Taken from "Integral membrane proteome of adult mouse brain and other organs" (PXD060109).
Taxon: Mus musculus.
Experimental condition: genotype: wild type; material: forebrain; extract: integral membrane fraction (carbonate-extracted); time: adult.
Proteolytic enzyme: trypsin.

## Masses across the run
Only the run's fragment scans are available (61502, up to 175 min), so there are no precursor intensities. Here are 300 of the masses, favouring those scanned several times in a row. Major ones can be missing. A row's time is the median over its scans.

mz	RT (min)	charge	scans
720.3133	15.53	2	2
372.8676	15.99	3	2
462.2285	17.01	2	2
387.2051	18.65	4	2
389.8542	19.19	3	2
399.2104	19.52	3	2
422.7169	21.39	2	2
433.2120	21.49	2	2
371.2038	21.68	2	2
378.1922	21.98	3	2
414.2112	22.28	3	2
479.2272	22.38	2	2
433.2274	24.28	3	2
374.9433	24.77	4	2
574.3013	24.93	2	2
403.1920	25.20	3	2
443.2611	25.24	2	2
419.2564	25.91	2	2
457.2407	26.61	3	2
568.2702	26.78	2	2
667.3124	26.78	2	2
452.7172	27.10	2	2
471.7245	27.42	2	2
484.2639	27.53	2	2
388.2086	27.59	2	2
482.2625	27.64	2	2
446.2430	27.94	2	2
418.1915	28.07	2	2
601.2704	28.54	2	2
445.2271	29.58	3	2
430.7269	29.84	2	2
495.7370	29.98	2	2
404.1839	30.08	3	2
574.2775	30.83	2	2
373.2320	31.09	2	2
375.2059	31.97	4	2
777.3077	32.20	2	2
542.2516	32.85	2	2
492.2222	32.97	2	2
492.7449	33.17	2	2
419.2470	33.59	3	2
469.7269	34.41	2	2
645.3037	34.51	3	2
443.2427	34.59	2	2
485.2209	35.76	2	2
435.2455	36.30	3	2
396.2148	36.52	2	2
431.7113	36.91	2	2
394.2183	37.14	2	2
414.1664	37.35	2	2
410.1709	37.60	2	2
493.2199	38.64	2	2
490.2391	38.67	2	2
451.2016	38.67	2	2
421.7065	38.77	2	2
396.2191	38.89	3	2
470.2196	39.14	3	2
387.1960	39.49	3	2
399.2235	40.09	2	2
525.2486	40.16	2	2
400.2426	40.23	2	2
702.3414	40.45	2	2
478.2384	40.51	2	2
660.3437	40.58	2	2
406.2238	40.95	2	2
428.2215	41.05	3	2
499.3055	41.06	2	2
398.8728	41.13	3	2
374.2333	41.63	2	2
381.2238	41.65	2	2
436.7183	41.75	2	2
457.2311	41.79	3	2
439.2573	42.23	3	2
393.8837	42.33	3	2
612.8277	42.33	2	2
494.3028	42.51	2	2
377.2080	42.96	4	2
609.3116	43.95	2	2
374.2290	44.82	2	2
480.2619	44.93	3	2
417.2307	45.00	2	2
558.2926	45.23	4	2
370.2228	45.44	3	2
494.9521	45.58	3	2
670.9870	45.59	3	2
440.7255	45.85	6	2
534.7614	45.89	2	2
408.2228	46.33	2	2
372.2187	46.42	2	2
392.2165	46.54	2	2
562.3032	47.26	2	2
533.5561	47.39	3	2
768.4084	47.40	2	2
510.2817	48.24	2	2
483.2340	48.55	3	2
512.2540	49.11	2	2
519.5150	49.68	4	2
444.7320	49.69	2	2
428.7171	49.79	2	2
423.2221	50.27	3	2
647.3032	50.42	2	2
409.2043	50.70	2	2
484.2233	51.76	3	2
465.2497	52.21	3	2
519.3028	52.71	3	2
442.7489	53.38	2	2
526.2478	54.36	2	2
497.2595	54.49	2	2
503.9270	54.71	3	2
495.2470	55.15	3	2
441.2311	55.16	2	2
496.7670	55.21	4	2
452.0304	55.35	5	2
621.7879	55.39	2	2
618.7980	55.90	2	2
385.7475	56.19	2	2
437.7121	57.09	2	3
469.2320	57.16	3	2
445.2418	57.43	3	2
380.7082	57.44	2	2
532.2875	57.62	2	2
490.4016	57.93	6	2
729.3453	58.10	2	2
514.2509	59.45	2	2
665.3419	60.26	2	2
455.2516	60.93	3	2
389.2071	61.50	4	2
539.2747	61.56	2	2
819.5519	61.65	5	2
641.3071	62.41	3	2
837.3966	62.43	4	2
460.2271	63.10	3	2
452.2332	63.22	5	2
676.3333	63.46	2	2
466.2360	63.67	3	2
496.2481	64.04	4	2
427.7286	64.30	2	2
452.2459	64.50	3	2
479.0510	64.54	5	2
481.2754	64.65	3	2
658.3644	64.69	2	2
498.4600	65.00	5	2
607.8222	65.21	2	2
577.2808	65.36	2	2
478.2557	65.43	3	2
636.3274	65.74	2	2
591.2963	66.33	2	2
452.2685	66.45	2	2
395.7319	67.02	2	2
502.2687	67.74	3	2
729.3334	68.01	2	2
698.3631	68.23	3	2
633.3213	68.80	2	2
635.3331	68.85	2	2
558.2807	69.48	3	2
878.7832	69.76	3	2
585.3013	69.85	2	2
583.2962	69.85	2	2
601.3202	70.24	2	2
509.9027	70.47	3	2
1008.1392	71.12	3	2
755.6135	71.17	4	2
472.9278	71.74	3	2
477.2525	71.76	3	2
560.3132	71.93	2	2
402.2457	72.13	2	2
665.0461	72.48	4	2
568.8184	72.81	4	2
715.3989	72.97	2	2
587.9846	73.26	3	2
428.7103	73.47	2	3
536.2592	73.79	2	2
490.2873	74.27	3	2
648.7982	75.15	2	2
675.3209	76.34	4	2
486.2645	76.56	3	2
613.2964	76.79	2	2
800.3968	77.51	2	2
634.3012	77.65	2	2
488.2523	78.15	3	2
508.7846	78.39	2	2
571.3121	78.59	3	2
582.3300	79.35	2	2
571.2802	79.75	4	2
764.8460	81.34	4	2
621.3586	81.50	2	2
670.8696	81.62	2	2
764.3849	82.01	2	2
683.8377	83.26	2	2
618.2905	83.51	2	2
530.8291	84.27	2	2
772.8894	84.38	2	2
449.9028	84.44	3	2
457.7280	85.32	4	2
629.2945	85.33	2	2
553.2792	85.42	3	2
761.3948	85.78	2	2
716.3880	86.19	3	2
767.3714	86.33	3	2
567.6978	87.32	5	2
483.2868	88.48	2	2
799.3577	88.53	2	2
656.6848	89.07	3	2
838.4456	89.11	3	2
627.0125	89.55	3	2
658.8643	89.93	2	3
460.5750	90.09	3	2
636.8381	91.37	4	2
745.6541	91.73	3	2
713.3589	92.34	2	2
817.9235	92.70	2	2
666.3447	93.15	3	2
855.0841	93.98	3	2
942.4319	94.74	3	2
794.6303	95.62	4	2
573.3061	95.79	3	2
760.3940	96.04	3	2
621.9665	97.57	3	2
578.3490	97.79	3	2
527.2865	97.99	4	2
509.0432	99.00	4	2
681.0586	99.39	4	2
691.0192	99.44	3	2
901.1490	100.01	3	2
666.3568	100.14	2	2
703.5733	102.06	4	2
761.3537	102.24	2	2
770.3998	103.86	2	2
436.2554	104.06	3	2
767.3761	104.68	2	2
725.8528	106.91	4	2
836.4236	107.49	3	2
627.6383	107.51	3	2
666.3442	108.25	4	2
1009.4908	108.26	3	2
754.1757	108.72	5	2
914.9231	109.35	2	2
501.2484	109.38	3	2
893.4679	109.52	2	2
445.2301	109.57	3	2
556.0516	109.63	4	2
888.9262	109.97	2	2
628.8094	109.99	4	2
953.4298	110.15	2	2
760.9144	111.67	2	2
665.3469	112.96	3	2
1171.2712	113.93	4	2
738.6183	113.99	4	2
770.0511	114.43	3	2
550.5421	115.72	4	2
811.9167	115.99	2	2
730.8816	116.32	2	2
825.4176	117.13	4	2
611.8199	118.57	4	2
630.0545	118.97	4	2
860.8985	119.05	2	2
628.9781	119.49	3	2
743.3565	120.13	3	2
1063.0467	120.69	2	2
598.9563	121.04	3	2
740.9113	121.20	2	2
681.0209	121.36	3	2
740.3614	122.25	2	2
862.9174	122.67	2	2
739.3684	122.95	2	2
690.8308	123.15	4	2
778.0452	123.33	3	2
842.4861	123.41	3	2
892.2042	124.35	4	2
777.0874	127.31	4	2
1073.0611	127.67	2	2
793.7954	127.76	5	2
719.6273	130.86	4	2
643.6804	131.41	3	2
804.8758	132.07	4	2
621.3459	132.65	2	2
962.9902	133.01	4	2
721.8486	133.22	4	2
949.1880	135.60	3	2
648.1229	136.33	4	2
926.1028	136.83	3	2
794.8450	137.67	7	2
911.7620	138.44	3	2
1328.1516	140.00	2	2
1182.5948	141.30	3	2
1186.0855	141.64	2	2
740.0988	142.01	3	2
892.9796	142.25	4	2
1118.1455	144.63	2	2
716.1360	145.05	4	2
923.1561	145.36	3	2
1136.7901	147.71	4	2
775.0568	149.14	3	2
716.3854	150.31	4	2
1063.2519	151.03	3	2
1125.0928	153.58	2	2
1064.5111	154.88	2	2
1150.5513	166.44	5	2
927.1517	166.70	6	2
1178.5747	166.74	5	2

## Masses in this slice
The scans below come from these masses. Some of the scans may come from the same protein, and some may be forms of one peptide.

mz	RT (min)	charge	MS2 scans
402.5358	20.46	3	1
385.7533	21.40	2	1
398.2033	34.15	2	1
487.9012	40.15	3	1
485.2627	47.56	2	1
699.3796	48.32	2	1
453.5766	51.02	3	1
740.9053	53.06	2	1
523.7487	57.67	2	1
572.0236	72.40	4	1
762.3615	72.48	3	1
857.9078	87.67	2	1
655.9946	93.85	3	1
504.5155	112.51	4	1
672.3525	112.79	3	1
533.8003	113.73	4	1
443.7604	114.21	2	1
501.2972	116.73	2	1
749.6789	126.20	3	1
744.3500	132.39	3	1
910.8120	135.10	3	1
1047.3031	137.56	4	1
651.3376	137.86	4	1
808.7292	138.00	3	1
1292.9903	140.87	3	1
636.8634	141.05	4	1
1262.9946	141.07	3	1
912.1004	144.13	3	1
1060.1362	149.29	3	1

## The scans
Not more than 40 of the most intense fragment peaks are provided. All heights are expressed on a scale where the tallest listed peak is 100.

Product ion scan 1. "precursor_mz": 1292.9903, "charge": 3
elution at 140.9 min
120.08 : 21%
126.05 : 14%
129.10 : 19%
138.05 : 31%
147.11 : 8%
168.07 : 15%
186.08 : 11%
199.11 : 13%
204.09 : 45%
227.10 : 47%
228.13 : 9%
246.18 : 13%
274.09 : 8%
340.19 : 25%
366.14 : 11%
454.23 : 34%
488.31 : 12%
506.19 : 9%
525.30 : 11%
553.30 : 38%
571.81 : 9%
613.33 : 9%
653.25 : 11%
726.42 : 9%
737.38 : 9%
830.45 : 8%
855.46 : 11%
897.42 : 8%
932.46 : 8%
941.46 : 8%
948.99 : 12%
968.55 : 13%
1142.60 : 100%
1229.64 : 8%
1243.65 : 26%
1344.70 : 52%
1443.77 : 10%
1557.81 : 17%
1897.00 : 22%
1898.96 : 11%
Assignment: ELKQENIINFFEDNFVPEINVTTPSQNEVLEVK 0.90
Matched peaks: immonium F at 120.08; y1-H2O at 129.10; y1 at 147.11; TP internal at 199.11; PE internal at 227.10; NI internal at 228.13; y2 at 246.18; PEI internal at 340.19; PEIN internal at 454.23; y4 at 488.31; FEDN internal at 506.19; PEINV internal at 553.30; y10 2+ at 571.81; y11-H2O 2+ at 613.33; y7 at 830.45; b7 at 855.46; b15-H2O 2+ at 932.46; b15 2+ at 941.46; y17 2+ at 948.99; b8 at 968.55; y10 at 1142.60; b10 at 1229.64; y11 at 1243.65; y12 at 1344.70; y13 at 1443.77; y14 at 1557.81; y17 at 1897.00

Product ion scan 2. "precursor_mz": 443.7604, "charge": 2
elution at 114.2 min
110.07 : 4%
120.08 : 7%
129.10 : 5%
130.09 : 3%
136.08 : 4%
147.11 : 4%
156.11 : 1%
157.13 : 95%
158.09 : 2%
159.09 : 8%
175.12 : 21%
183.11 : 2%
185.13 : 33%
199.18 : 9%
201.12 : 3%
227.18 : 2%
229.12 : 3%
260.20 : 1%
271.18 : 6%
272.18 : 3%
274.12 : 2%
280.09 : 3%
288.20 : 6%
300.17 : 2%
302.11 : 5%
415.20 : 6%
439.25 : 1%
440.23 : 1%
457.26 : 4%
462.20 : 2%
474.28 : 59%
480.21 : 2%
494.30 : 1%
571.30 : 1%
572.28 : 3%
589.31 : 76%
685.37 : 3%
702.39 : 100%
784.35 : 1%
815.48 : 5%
Assignment: ALIDWIR 0.99
Matched peaks: a2 at 157.13; y1-NH3 at 158.09; immonium W at 159.09; y1 at 175.12; b2 at 185.13; LI-CO internal at 199.18; ID-CO internal at 201.12; LI internal at 227.18; ID internal at 229.12; y2-NH3 at 271.18; WI-CO internal at 272.18; DW-CO internal at 274.12; y2 at 288.20; WI internal at 300.17; DW internal at 302.11; IDW internal at 415.20; y3-NH3 at 457.26; y3 at 474.28; y4-H2O at 571.30; y4-NH3 at 572.28; y4 at 589.31; y5-NH3 at 685.37; y5 at 702.39; y6 at 815.48

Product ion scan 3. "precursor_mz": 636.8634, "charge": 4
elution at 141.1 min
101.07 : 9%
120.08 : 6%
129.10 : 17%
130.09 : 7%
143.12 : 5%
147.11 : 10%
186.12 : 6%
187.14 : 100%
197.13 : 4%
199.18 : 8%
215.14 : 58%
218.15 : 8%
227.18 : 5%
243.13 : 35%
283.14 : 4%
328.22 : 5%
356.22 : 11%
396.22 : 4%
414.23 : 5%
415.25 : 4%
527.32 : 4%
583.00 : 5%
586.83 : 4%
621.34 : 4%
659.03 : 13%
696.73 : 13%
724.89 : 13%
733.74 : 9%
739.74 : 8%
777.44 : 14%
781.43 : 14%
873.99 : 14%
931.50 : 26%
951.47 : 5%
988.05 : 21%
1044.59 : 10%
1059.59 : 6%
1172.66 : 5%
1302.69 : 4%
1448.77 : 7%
Assignment: TLLEILDGKIFELTELRDNLAK 0.99
Matched peaks: immonium F at 120.08; y1-H2O at 129.10; y1-NH3 at 130.09; y1 at 147.11; GK internal at 186.12; a2 at 187.14; b2-H2O at 197.13; LL-CO internal at 199.18; b2 at 215.14; y2 at 218.15; LL internal at 227.18; LE internal at 243.13; b3 at 328.22; LLE internal at 356.22; LDGK internal at 414.23; y7 2+ at 415.25; y15 3+ at 583.00; y10 2+ at 586.83; y16 3+ at 621.34; y17 3+ at 659.03; y18 3+ at 696.73; y12 2+ at 724.89; y19 3+ at 739.74; y20 3+ at 777.44; y13 2+ at 781.43; y15 2+ at 873.99; y16 2+ at 931.50; y17 2+ at 988.05; y18 2+ at 1044.59; y9 at 1059.59; y10 at 1172.66; y12 at 1448.77

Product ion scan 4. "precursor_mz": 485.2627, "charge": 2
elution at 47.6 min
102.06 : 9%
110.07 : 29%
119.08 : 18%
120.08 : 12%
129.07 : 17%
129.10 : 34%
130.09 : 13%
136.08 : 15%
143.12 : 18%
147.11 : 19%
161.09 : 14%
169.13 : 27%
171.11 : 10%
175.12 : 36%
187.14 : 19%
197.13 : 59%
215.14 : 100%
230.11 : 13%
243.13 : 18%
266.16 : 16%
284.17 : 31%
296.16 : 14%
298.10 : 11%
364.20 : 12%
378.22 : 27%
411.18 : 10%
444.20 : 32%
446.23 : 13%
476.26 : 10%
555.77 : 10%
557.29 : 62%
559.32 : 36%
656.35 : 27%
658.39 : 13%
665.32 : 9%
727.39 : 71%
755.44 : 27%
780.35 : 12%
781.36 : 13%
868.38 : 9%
Assignment: EIAVLC(cam)HK 0.99
Matched peaks: a1 at 102.06; immonium H at 110.07; y1-H2O at 129.10; y1-NH3 at 130.09; AV-CO internal at 143.12; y1 at 147.11; AV internal at 171.11; a2 at 215.14; b2 at 243.13; y2-H2O at 266.16; y2 at 284.17; b3-H2O at 296.16; C(cam)H internal at 298.10; y6 2+ at 364.20; LC(cam)H internal at 411.18; y3 at 444.20; y4 at 557.29; y5 at 656.35; y6 at 727.39

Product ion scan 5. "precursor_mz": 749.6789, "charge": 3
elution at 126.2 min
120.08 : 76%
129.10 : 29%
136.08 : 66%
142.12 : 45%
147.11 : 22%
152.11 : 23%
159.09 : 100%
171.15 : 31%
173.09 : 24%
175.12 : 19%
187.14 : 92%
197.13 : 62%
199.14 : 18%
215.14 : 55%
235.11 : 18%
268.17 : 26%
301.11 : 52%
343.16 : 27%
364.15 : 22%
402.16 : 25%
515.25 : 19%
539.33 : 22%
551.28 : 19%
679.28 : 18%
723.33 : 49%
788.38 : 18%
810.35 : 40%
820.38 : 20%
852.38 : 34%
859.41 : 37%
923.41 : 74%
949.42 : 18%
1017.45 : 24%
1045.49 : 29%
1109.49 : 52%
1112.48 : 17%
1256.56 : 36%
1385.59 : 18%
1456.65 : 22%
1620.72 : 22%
Assignment: LTANDIYAEFWAEGDEM(ox)KK 0.99
Matched peaks: immonium F at 120.08; y1-H2O at 129.10; immonium Y at 136.08; y1 at 147.11; immonium W at 159.09; TA internal at 173.09; a2 at 187.14; b2-H2O at 197.13; b2 at 215.14; YA internal at 235.11; b3-H2O at 268.17; AND internal at 301.11; NDI internal at 343.16; YAE internal at 364.15; TAND internal at 402.16; b5 at 515.25; y6 at 723.33; y7-CH4SO at 788.38; y13 2+ at 810.35; y7 at 852.38; y8-CH4SO at 859.41; y8 at 923.41; y9-CH4SO at 1045.49; y9 at 1109.49; y10 at 1256.56; y11 at 1385.59; y12 at 1456.65

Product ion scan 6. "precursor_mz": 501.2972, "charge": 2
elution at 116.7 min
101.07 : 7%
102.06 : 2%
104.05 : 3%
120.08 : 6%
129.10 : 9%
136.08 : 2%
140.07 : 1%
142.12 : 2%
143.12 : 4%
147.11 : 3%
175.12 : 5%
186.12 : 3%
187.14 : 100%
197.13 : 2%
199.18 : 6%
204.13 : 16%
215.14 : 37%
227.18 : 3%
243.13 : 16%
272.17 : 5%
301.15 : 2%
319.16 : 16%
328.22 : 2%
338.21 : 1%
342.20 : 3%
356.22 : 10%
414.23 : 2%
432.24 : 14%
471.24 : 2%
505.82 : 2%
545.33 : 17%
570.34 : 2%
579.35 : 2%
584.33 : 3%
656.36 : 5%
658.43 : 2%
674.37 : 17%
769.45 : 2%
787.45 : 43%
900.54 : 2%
Relative to scan 3, this peptide measures about 1542.84 Da lighter. Shared peaks include that scan's b2, b3 and y1.
Assignment: TLLEILDGK 0.99
Matched peaks: immonium E at 102.06; y1-H2O at 129.10; y1 at 147.11; y2-H2O at 186.12; a2 at 187.14; b2-H2O at 197.13; LL-CO internal at 199.18; y2 at 204.13; b2 at 215.14; LL internal at 227.18; LE internal at 243.13; y3-H2O at 301.15; y3 at 319.16; b3 at 328.22; LLE-H2O internal at 338.21; ILD internal at 342.20; LLE internal at 356.22; y4-H2O at 414.23; y4 at 432.24; EILD internal at 471.24; y5 at 545.33; b5 at 570.34; y6-H2O at 656.36; y6 at 674.37; y7-H2O at 769.45; y7 at 787.45; y8 at 900.54

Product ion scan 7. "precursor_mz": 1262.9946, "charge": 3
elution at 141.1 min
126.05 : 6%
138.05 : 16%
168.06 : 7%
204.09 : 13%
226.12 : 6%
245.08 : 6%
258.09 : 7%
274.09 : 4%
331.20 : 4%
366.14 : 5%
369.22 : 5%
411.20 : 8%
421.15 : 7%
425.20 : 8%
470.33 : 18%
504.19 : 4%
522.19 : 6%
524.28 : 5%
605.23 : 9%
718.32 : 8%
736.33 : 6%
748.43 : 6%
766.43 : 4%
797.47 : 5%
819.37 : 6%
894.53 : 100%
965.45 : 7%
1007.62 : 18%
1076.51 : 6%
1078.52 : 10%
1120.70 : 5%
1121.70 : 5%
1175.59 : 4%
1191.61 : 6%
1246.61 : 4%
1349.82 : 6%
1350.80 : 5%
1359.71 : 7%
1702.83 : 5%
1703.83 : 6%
Assignment: DEVPQGQLGFYNAVAIPC(cam)YTTLTQILPPTEPLLK 0.60; else other 0.40
Matched peaks: PQ internal at 226.12; b2 at 245.08; PC(cam) internal at 258.09; PQGQ internal at 411.20; PC(cam)Y internal at 421.15; PPTE internal at 425.20; y4 at 470.33; PQGQL internal at 524.28; b7-H2O at 736.33; y7 at 797.47; y8 at 894.53; y9 at 1007.62; y10 at 1120.70; y10 M+1 at 1121.70; y12 at 1349.82; b16 at 1702.83; b16 M+1 at 1703.83

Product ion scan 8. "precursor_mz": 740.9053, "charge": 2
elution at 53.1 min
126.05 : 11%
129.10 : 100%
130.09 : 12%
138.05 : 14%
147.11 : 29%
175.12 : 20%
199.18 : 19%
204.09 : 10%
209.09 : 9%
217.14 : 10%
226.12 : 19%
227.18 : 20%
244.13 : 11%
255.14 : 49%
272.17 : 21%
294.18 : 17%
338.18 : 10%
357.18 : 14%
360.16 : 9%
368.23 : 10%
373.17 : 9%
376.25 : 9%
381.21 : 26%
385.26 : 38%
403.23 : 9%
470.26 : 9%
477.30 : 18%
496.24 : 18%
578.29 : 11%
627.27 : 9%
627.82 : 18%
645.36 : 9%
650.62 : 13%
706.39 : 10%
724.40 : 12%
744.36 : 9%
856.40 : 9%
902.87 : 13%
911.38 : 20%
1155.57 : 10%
Assignment: LLVGNKC(triox)DLTTKK 0.85; else other 0.15
Matched peaks: y1-H2O at 129.10; y1-NH3 at 130.09; y1 at 147.11; a2 at 199.18; b2 at 227.18; y3 at 376.25; y4 at 477.30; y10 2+ at 578.29; y11 2+ at 627.82; y7 at 856.40; y10 at 1155.57

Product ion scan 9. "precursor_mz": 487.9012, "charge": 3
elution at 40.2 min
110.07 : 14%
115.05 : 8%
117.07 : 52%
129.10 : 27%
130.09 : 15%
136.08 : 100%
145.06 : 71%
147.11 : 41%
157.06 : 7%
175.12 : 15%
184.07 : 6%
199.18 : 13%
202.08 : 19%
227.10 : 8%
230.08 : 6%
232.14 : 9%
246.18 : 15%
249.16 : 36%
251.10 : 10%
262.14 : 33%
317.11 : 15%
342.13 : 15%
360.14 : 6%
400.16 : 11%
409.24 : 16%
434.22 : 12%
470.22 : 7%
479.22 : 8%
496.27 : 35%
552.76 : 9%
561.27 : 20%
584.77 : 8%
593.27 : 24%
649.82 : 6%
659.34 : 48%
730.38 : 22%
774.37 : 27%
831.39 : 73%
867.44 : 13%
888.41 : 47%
Assignment: YIGNM(ox)HGNEVVGR 0.99
Matched peaks: immonium H at 110.07; immonium Y at 136.08; y1 at 175.12; y2 at 232.14; a2 at 249.16; y8 2+ at 434.22; y11-CH4SO 2+ at 561.27; y11-NH3 2+ at 584.77; y11 2+ at 593.27; y12 2+ at 649.82; y7 at 730.38; y8 at 867.44
Probable second peptide in the scan: SGGDYSYVK (2+), giving b2 at 145.06; y1 at 147.11; b3 at 202.08; y2 at 246.18; b4 at 317.11; y3 at 409.24; y4 at 496.27; y5 at 659.34; y6 at 774.37; y7 at 831.39; y8 at 888.41

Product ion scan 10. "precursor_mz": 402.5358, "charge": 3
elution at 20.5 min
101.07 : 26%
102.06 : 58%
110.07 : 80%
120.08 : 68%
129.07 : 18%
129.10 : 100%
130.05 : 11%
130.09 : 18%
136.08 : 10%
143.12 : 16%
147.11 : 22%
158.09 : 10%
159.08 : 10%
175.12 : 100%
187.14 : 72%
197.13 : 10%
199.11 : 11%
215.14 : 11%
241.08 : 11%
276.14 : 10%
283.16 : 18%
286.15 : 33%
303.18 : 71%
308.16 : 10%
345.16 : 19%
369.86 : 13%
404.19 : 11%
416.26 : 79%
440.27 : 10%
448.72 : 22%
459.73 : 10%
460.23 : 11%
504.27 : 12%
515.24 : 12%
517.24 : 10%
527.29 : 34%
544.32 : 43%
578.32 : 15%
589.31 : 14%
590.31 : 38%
Assignment: M(ox)KQEEQLQR 0.99
Matched peaks: immonium Q at 101.07; immonium E at 102.06; y1-NH3 at 158.09; y1 at 175.12; b2 at 276.14; y2-NH3 at 286.15; y2 at 303.18; b3 at 404.19; y3 at 416.26; KQEE internal at 515.24; y4-NH3 at 527.29; y4 at 544.32

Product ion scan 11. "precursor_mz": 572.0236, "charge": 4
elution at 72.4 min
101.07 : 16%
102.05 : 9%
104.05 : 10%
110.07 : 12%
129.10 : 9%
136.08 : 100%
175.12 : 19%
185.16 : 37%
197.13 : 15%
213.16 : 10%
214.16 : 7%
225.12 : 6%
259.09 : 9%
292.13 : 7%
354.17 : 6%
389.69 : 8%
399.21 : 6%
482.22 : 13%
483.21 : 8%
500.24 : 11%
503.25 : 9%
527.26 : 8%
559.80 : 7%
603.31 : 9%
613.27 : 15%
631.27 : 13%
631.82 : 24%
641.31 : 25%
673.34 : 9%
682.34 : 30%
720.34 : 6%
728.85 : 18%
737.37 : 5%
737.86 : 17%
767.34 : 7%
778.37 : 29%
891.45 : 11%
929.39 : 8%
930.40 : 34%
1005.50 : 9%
Assignment: QLEEMYQTGSLNLHNQSHR 0.99
Matched peaks: a1 at 101.07; immonium E at 102.05; immonium M at 104.05; immonium H at 110.07; immonium Y at 136.08; y1 at 175.12; a2 at 214.16; b2-NH3 at 225.12; EE internal at 259.09; YQ internal at 292.13; b3-NH3 at 354.17; y6 2+ at 389.69; y3 at 399.21; b4-H2O at 482.22; b4-NH3 at 483.21; b4 at 500.24; y8 2+ at 503.25; y4 at 527.26; y9 2+ at 559.80; y10 2+ at 603.31; b5-H2O at 613.27; b5 at 631.27; y11 2+ at 631.82; y5 at 641.31; y12-H2O 2+ at 673.34; y12 2+ at 682.34; y13-H2O 2+ at 737.37; y13-NH3 2+ at 737.86; y6 at 778.37; y7 at 891.45; y8 at 1005.50

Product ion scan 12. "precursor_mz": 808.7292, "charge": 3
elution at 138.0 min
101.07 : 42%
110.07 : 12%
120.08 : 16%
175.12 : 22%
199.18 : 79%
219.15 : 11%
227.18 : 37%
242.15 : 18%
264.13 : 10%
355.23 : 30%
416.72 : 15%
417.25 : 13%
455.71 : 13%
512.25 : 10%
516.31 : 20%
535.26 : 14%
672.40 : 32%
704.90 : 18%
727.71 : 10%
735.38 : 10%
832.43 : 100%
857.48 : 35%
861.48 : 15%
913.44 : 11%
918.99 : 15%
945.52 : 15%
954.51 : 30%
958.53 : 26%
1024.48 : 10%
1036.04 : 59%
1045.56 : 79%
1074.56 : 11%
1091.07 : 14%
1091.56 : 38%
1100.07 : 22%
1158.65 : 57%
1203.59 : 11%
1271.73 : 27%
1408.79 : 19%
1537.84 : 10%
Assignment: VFEEFNVDLQEELPSLWSSR 0.90
Matched peaks: immonium Q at 101.07; immonium F at 120.08; y1 at 175.12; a2 at 219.15; y7 2+ at 416.72; y4 at 535.26; y6 at 735.38; y7 at 832.43; y8 at 945.52; y9 at 1074.56; y10 at 1203.59
Probable second peptide in the scan: LLQYADALEHLLSTGQGVVLER (3+), giving b2 at 227.18; b3 at 355.23; y3 at 417.25; y4 at 516.31; y6 at 672.40; y8 at 857.48; y9 at 958.53; y10 at 1045.56; y11 at 1158.65; y12 at 1271.73; y13 at 1408.79; y14 at 1537.84

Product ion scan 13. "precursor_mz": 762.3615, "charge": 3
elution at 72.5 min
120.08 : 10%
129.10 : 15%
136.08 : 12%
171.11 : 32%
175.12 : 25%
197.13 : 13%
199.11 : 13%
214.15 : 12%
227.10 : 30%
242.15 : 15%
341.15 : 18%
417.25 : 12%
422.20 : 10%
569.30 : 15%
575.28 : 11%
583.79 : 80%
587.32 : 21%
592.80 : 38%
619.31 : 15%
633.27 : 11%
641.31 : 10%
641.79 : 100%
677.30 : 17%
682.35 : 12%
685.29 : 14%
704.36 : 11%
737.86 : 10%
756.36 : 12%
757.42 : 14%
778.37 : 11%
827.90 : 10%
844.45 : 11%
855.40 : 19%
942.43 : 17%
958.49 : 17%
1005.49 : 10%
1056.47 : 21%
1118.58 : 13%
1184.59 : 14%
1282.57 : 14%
The same neutral mass as scan 11, at another charge and at about the same time. The peaks in common include that scan's y1, y5, y6, y8 and y12 2+.
Assignment: QLEEMYQTGSLNLHNQSHR 0.90
Matched peaks: immonium Y at 136.08; y1 at 175.12; a2 at 214.15; b2 at 242.15; y5 at 641.31; y12 2+ at 682.35; y13-NH3 2+ at 737.86; parent-H2O 3+ at 756.36; y6 at 778.37; y14 2+ at 827.90; y8 at 1005.49; y9 at 1118.58

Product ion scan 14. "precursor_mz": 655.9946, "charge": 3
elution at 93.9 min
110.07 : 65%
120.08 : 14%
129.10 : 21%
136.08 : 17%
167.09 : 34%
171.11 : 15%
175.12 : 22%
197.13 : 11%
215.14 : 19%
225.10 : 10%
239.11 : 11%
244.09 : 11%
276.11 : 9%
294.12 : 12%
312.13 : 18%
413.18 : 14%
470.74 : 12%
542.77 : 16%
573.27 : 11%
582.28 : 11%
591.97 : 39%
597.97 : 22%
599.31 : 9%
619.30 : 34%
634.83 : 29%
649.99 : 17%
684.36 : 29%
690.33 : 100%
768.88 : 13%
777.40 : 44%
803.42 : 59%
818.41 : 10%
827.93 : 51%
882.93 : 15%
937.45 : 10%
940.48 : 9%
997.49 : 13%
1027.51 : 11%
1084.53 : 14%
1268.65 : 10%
Assignment: no peptide assigned

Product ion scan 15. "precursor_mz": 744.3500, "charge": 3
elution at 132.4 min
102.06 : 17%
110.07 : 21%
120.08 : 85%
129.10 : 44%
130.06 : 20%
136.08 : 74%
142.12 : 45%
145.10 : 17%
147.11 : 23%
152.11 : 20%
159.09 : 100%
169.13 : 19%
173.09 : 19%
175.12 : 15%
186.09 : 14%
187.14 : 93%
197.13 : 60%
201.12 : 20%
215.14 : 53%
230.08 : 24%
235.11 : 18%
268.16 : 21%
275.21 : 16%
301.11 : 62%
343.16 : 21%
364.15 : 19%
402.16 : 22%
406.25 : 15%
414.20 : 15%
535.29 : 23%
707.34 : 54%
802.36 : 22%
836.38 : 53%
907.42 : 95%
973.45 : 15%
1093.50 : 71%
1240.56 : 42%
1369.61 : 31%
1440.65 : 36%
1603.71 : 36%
Against scan 5, this peptide measures about 15.99 Da lighter. The peaks in common include that scan's b2 and y1. Shifted by that mass: that scan's y6 to 707.34, y7 to 836.38, y8 to 907.42, y9 to 1093.50, y10 to 1240.56.
Assignment: LTANDIYAEFWAEGDEMKK 0.99
Matched peaks: immonium E at 102.06; immonium F at 120.08; y1-H2O at 129.10; immonium Y at 136.08; TA-CO internal at 145.10; y1 at 147.11; immonium W at 159.09; TA internal at 173.09; AN internal at 186.09; a2 at 187.14; b2-H2O at 197.13; b2 at 215.14; ND internal at 230.08; YA internal at 235.11; b3-H2O at 268.16; y2 at 275.21; AND internal at 301.11; NDI internal at 343.16; YAE internal at 364.15; TAND internal at 402.16; y3 at 406.25; ANDI internal at 414.20; y4 at 535.29; y6 at 707.34; y13 2+ at 802.36; y7 at 836.38; y8 at 907.42; y9 at 1093.50; y10 at 1240.56; y11 at 1369.61; y12 at 1440.65; y13 at 1603.71

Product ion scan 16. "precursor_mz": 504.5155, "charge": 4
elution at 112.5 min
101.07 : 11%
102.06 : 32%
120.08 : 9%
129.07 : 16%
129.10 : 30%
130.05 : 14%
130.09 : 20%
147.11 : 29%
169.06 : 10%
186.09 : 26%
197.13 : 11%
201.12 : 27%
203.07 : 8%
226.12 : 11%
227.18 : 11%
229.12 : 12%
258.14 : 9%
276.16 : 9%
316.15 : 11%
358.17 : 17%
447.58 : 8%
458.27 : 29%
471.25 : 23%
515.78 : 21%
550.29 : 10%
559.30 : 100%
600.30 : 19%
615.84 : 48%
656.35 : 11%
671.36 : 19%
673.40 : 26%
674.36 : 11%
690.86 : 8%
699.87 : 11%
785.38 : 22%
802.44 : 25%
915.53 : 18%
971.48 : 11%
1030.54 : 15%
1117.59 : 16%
Assignment: NKDLEGQLSDLEQRLEK 0.99
Matched peaks: immonium Q at 101.07; immonium E at 102.06; y1-H2O at 129.10; y1-NH3 at 130.09; y1 at 147.11; GQ internal at 186.09; LS internal at 201.12; SD internal at 203.07; b2-NH3 at 226.12; DL internal at 229.12; y2-H2O at 258.14; y2 at 276.16; LSD internal at 316.15; b3 at 358.17; y7 2+ at 458.27; b4 at 471.25; y8 2+ at 515.78; y9-H2O 2+ at 550.29; y9 2+ at 559.30; b5 at 600.30; y10 2+ at 615.84; y11-NH3 2+ at 671.36; y5 at 673.40; y12-NH3 2+ at 699.87; b7 at 785.38; y6 at 802.44; y7 at 915.53; y8 at 1030.54; y9 at 1117.59

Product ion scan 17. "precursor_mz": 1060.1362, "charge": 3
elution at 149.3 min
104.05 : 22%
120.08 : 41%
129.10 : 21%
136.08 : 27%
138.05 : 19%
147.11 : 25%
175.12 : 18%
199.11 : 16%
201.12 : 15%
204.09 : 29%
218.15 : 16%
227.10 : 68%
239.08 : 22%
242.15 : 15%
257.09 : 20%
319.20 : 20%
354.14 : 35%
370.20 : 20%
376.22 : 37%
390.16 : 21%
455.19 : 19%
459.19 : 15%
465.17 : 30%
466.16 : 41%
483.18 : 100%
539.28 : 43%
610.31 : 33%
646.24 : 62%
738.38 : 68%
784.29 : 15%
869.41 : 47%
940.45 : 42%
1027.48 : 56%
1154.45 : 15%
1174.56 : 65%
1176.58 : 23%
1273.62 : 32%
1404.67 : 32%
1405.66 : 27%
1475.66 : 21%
Assignment: not identified

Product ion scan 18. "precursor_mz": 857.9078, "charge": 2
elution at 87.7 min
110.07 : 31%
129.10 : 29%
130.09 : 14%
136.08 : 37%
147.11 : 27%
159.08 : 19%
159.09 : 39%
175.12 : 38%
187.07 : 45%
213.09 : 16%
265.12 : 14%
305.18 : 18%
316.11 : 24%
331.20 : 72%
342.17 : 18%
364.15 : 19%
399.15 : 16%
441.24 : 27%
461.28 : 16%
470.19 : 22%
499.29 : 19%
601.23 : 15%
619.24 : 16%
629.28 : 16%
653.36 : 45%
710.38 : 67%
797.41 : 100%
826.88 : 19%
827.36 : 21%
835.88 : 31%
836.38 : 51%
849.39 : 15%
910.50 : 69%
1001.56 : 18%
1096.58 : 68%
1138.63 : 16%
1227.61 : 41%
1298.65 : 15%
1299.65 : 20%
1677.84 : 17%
Assignment: GEETAMWISGPGPAPSK 0.99
Matched peaks: y1-H2O at 129.10; y1-NH3 at 130.09; y1 at 147.11; a2 at 159.08; immonium W at 159.09; b2 at 187.07; b3 at 316.11; y3 at 331.20; b4-H2O at 399.15; b5-H2O at 470.19; y5 at 499.29; b6-H2O at 601.23; b6 at 619.24; y7 at 653.36; y8 at 710.38; y9 at 797.41; parent-NH3 2+ at 849.39; y10 at 910.50; y11 at 1096.58; y12 at 1227.61; y13 at 1298.65; y13 M+1 at 1299.65

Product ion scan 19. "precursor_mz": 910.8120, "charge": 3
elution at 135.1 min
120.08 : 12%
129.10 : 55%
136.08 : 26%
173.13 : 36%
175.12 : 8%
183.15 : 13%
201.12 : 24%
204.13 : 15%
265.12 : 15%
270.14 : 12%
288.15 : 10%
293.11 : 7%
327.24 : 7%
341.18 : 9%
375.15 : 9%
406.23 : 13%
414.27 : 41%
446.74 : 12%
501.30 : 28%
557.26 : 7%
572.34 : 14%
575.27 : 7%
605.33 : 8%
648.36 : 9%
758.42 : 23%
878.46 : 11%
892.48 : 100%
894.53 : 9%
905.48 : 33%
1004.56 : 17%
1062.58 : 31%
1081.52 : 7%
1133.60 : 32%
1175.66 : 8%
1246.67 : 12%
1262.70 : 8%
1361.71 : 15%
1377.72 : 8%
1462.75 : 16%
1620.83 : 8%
Assignment: KVVDYTTAKEFADSLGIPFLETSAK 0.90
Matched peaks: immonium F at 120.08; y1-H2O at 129.10; immonium Y at 136.08; y2-NH3 at 201.12; y3-NH3 at 288.15; b3 at 327.24; y4 at 406.23; y8 2+ at 446.74; b5 at 605.33; y6 at 648.36; b8 at 878.46; y8 at 892.48; y10 at 1062.58; y11 at 1175.66; y12 at 1262.70; y13 at 1377.72

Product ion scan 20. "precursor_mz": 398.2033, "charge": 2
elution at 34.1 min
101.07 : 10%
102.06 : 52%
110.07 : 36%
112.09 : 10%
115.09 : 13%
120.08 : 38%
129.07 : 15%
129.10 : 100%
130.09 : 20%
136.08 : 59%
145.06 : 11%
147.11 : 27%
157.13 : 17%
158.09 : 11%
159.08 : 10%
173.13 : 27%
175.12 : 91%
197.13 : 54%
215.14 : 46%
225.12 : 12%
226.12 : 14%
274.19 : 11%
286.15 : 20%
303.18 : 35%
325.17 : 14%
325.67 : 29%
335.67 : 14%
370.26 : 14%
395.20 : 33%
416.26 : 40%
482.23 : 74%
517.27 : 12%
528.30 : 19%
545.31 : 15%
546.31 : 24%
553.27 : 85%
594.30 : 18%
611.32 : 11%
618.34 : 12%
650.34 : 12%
Assignment: ELASGYR 0.99
Matched peaks: a1 at 102.06; immonium R-NH3 at 112.09; immonium Y at 136.08; SG internal at 145.06; y1-NH3 at 158.09; AS internal at 159.08; y1 at 175.12; a2 at 215.14; b2-H2O at 225.12; y6-NH3 2+ at 325.17; y3 at 395.20; y4 at 482.23; y5 at 553.27

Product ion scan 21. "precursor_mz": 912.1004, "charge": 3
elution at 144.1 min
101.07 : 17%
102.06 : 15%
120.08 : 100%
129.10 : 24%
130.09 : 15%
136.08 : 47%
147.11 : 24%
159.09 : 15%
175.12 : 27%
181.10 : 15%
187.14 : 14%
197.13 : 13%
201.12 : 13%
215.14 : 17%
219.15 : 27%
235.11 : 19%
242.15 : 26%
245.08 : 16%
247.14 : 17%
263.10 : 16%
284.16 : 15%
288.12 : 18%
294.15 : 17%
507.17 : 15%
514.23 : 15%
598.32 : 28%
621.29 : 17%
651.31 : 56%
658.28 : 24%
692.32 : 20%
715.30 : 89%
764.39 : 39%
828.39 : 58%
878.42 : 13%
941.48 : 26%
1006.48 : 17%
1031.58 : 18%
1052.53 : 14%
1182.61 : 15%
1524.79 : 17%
Assignment: VFSSEAAWQC(cam)VSEALQILGGSGYM(ox)K 0.99
Matched peaks: immonium Q at 101.07; immonium E at 102.06; immonium F at 120.08; y1-H2O at 129.10; y1-NH3 at 130.09; immonium Y at 136.08; y1 at 147.11; immonium W at 159.09; a2 at 219.15; FS internal at 235.11; LQ internal at 242.15; b2 at 247.14; SEA internal at 288.12; y2 at 294.15; y4 at 514.23; b6 at 621.29; y7-CH4SO at 651.31; y6 at 658.28; b7 at 692.32; y7 at 715.30; y8-CH4SO at 764.39; y8 at 828.39; b8 at 878.42; y9 at 941.48; b9 at 1006.48; y11 at 1182.61

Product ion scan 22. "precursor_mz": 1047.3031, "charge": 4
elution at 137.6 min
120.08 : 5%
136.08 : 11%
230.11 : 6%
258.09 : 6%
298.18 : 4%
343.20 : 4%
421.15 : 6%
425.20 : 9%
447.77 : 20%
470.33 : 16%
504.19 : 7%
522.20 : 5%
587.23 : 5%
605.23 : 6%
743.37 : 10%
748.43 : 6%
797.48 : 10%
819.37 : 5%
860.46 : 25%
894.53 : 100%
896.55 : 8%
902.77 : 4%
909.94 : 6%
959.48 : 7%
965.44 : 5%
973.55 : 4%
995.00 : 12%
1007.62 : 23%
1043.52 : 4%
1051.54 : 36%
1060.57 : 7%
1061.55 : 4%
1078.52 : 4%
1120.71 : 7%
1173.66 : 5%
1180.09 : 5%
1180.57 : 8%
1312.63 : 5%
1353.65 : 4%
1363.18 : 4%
Assignment: DKRDEVPQGQLGFYNAVAIPC(cam)YTTLTQILPPTEPLLK 0.90
Matched peaks: immonium F at 120.08; immonium Y at 136.08; TQ internal at 230.11; PC(cam) internal at 258.09; LTQ internal at 343.20; PC(cam)Y internal at 421.15; PPTE internal at 425.20; y8 2+ at 447.77; y4 at 470.33; PC(cam)YT internal at 522.20; b6 at 743.37; y7 at 797.48; y8 at 894.53; b16 2+ at 909.94; b17 2+ at 959.48; b18 2+ at 995.00; y9 at 1007.62; b19 2+ at 1051.54; y10 at 1120.71; b24-H2O 2+ at 1353.65

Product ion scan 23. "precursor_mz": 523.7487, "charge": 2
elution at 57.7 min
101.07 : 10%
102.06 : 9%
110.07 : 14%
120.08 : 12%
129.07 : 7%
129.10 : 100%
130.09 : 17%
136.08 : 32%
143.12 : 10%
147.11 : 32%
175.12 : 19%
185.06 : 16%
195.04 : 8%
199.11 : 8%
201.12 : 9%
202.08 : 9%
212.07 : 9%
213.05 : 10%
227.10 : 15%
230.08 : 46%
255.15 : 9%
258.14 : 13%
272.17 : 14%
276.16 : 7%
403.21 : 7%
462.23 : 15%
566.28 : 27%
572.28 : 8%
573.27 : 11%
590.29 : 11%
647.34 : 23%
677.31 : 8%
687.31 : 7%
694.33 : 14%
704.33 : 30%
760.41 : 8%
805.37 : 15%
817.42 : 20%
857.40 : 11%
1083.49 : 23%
Assignment: DNLNQWEK 0.99
Matched peaks: immonium Q at 101.07; immonium E at 102.06; y1-H2O at 129.10; y1-NH3 at 130.09; y1 at 147.11; a2 at 202.08; b2-H2O at 212.07; b2-NH3 at 213.05; b2 at 230.08; y2-H2O at 258.14; y2 at 276.16; y3 at 462.23; y4-H2O at 572.28; y4-NH3 at 573.27; y4 at 590.29; y5-NH3 at 687.31; y5 at 704.33; y6 at 817.42

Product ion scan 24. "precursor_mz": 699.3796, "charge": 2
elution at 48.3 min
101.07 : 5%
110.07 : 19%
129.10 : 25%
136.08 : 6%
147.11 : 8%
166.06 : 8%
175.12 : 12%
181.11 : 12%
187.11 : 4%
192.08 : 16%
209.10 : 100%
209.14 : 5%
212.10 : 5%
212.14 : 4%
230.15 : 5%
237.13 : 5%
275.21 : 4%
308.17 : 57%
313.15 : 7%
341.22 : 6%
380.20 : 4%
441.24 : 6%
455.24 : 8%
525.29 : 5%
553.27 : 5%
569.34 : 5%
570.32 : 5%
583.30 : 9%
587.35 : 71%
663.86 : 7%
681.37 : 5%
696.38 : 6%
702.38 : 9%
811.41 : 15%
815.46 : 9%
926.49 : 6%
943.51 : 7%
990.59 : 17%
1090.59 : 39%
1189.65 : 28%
Assignment: AHVFQIDPNTKK 0.99
Matched peaks: immonium Q at 101.07; immonium H at 110.07; y1-H2O at 129.10; y1 at 147.11; a2 at 181.11; b2 at 209.10; HV-CO internal at 209.14; PN internal at 212.10; TK-H2O internal at 212.14; TK internal at 230.15; HV internal at 237.13; y2 at 275.21; b3 at 308.17; PNT internal at 313.15; PNTK internal at 441.24; b4 at 455.24; b10-H2O 2+ at 553.27; y5-H2O at 569.34; y5-NH3 at 570.32; b5 at 583.30; y5 at 587.35; y11 2+ at 663.86; b6 at 696.38; y6 at 702.38; b7 at 811.41; y7 at 815.46; y8-NH3 at 926.49; y8 at 943.51; y9 at 1090.59; y10 at 1189.65

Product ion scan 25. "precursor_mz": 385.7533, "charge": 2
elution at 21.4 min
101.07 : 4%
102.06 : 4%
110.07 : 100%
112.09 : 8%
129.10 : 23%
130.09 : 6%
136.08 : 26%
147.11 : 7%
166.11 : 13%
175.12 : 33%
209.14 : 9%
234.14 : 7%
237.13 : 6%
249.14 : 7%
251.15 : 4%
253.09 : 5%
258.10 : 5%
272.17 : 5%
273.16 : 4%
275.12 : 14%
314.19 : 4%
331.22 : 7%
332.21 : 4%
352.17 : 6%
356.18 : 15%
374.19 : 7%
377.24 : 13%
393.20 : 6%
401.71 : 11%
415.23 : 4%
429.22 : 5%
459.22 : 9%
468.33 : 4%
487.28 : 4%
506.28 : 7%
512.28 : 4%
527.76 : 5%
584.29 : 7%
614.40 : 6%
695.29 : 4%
Assignment: unidentified

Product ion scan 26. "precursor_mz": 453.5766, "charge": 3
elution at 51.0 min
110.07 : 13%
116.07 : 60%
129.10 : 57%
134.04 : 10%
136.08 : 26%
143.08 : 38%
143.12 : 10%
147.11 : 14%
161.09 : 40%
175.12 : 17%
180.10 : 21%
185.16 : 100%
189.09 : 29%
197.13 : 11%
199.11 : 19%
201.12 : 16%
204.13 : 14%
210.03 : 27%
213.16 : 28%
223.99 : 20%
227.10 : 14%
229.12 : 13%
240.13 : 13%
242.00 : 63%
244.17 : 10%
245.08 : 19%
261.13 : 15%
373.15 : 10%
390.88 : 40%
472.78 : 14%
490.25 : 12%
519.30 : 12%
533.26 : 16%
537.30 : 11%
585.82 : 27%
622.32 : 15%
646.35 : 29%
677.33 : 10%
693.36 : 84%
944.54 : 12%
Assignment: STPEKLNVKVED 0.90
Matched peaks: y1 at 134.04; a2 at 161.09; b2 at 189.09; y2-H2O at 245.08; y10 3+ at 390.88; y8 2+ at 472.78; y4 at 490.25; y9 2+ at 537.30; y10 2+ at 585.82; y8 at 944.54

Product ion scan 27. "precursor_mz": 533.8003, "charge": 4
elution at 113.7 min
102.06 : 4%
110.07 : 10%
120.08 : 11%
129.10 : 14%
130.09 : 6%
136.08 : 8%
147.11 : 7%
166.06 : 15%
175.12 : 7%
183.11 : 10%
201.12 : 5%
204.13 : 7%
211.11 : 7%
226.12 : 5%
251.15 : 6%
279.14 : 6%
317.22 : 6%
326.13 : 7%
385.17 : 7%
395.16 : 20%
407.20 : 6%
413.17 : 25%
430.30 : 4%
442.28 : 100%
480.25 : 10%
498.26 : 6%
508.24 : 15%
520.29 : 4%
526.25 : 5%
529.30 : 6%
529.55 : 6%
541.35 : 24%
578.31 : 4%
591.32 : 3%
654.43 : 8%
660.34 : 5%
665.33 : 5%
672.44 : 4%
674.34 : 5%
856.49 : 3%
Assignment: (fo)-HLQLAIRNDEELNKLLGK 0.85; else other 0.15
Matched peaks: immonium E at 102.06; immonium H at 110.07; y1-H2O at 129.10; y1-NH3 at 130.09; y1 at 147.11; b1 at 166.06; y2 at 204.13; a2 at 251.15; b2 at 279.14; y3 at 317.22; b3 at 407.20; y4 at 430.30; b4 at 520.29; parent-H2O 4+ at 529.30; parent-NH3 4+ at 529.55; b5 at 591.32; b11-H2O 2+ at 665.33; y6 at 672.44; b11 2+ at 674.34

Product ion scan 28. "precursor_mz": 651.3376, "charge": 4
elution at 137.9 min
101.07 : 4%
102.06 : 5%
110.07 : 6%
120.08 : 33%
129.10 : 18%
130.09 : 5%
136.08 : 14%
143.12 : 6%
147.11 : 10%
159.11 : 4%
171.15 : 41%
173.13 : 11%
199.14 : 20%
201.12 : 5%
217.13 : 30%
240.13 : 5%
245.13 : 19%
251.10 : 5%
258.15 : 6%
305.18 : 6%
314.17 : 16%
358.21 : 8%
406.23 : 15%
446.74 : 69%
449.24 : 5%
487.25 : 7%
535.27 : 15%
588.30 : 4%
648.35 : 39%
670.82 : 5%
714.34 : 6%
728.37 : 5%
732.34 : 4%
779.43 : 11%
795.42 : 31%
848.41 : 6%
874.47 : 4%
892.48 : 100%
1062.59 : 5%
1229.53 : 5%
Against scan 19, the neutral mass is about 128.09 Da lighter. Recurring here: that scan's y4, y6, y8, y8 2+ and y10. Shifted by that mass: that scan's b3 to 199.14 (b2 here).
Assignment: VVDYTTAKEFADSLGIPFLETSAK 0.99
Matched peaks: immonium E at 102.06; immonium F at 120.08; y1-H2O at 129.10; y1-NH3 at 130.09; immonium Y at 136.08; y1 at 147.11; a2 at 171.15; b2 at 199.14; y2-NH3 at 201.12; PF-CO internal at 217.13; KE-H2O internal at 240.13; PF internal at 245.13; KE internal at 258.15; y3 at 305.18; b3 at 314.17; IPF internal at 358.21; y4 at 406.23; y8 2+ at 446.74; PFLE internal at 487.25; y5 at 535.27; PFLET internal at 588.30; y6 at 648.35; b12 2+ at 670.82; b13 2+ at 714.34; y7 at 795.42; y8-H2O at 874.47; y8 at 892.48; y10 at 1062.59

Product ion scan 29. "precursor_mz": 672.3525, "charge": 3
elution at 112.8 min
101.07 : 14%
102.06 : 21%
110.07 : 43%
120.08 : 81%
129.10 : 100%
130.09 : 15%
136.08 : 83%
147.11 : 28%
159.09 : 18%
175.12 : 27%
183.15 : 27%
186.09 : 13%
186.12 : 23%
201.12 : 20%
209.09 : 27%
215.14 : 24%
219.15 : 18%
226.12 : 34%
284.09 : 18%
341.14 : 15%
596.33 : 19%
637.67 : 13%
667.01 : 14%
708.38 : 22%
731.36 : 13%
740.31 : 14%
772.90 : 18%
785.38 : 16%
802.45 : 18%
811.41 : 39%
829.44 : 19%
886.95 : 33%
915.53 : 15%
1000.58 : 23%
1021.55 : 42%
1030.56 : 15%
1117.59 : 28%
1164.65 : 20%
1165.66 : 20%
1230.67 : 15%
The same neutral mass as scan 16, in a different charge state and at about the same time. Recurring here: scan 16's b7, y1, y6, y7, y8 and y9.
Assignment: NKDLEGQLSDLEQRLEK 0.99
Matched peaks: immonium Q at 101.07; immonium E at 102.06; y1-H2O at 129.10; y1-NH3 at 130.09; y1 at 147.11; b2-NH3 at 226.12; b3-NH3 at 341.14; y12 2+ at 708.38; y13 2+ at 772.90; b7 at 785.38; y6 at 802.45; y14 2+ at 829.44; y15 2+ at 886.95; y7 at 915.53; y8 at 1030.56; y9 at 1117.59; y10 at 1230.67

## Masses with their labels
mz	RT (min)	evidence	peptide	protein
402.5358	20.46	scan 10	M(ox)KQEEQLQR	B3gat3
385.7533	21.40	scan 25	no label	-
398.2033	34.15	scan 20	ELASGYR	Cpd
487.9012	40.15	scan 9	YIGNM(ox)HGNEVVGR	Cpd
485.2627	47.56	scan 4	EIAVLC(cam)HK	Amph
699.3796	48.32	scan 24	AHVFQIDPNTKK	Homer1
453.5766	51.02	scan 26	STPEKLNVKVED	Pde10a
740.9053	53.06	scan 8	LLVGNKC(triox)DLTTKK	Rab1a
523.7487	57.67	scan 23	DNLNQWEK	Pde10a
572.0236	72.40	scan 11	QLEEMYQTGSLNLHNQSHR	Pde10a
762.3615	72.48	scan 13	QLEEMYQTGSLNLHNQSHR	Pde10a
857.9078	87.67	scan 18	GEETAMWISGPGPAPSK	Pde10a
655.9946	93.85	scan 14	no label	-
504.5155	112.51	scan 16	NKDLEGQLSDLEQRLEK	Homer1
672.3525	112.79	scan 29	NKDLEGQLSDLEQRLEK	Homer1
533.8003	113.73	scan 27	(fo)-HLQLAIRNDEELNKLLGK	Hist2h2aa1 (or a close relative)
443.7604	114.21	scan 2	ALIDWIR	Cpd
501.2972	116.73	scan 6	TLLEILDGK	Homer1
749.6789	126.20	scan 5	LTANDIYAEFWAEGDEM(ox)KK	Pde10a
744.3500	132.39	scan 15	LTANDIYAEFWAEGDEMKK	Pde10a
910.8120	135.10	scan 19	KVVDYTTAKEFADSLGIPFLETSAK	Rab1a
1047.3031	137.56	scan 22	DKRDEVPQGQLGFYNAVAIPC(cam)YTTLTQILPPTEPLLK	Pde10a
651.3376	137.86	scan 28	VVDYTTAKEFADSLGIPFLETSAK	Rab1a
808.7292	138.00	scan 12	VFEEFNVDLQEELPSLWSSR	Amph
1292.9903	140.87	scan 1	ELKQENIINFFEDNFVPEINVTTPSQNEVLEVK	Amph
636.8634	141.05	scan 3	TLLEILDGKIFELTELRDNLAK	Homer1
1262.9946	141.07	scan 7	DEVPQGQLGFYNAVAIPC(cam)YTTLTQILPPTEPLLK (uncertain)	Pde10a, if the peptide is right
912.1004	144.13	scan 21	VFSSEAAWQC(cam)VSEALQILGGSGYM(ox)K	Acad9
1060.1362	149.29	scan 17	no label	-

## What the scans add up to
- Scans 1, 4 and 12: 3 peptides of Amphiphysin (Amph, Q7TQF7). These scans cover residues 179-198, 219-226 and 314-346 of its 686 residues.
- Scans 2, 9 and 20: 3 peptides of Carboxypeptidase D (Cpd, O89001). These scans cover residues 154-160, 239-245 and 558-570 of its 1377 residues.
- Scans 3, 6, 16, 24 and 29: 4 peptides of Homer protein homolog 1 (Homer1, Q9Z2Y3). These scans cover residues 11-22, 310-326 and 340-361 of its 366 residues.
- Scans 5, 11, 13, 15, 18, 22, 23 and 26: 6 peptides of cAMP and cAMP-inhibited cGMP 3',5'-cyclic phosphodiesterase 10A (Pde10a, Q8CA95). These scans cover residues 638-656, 681-699, 711-747, 751-758 and 762-790 of its 790 residues. Scan 7 may belong here too.
- Scans 8, 19 and 28: 3 peptides of Ras-related protein Rab-1A (Rab1a, P62821). These scans cover residues 120-156 of its 205 residues.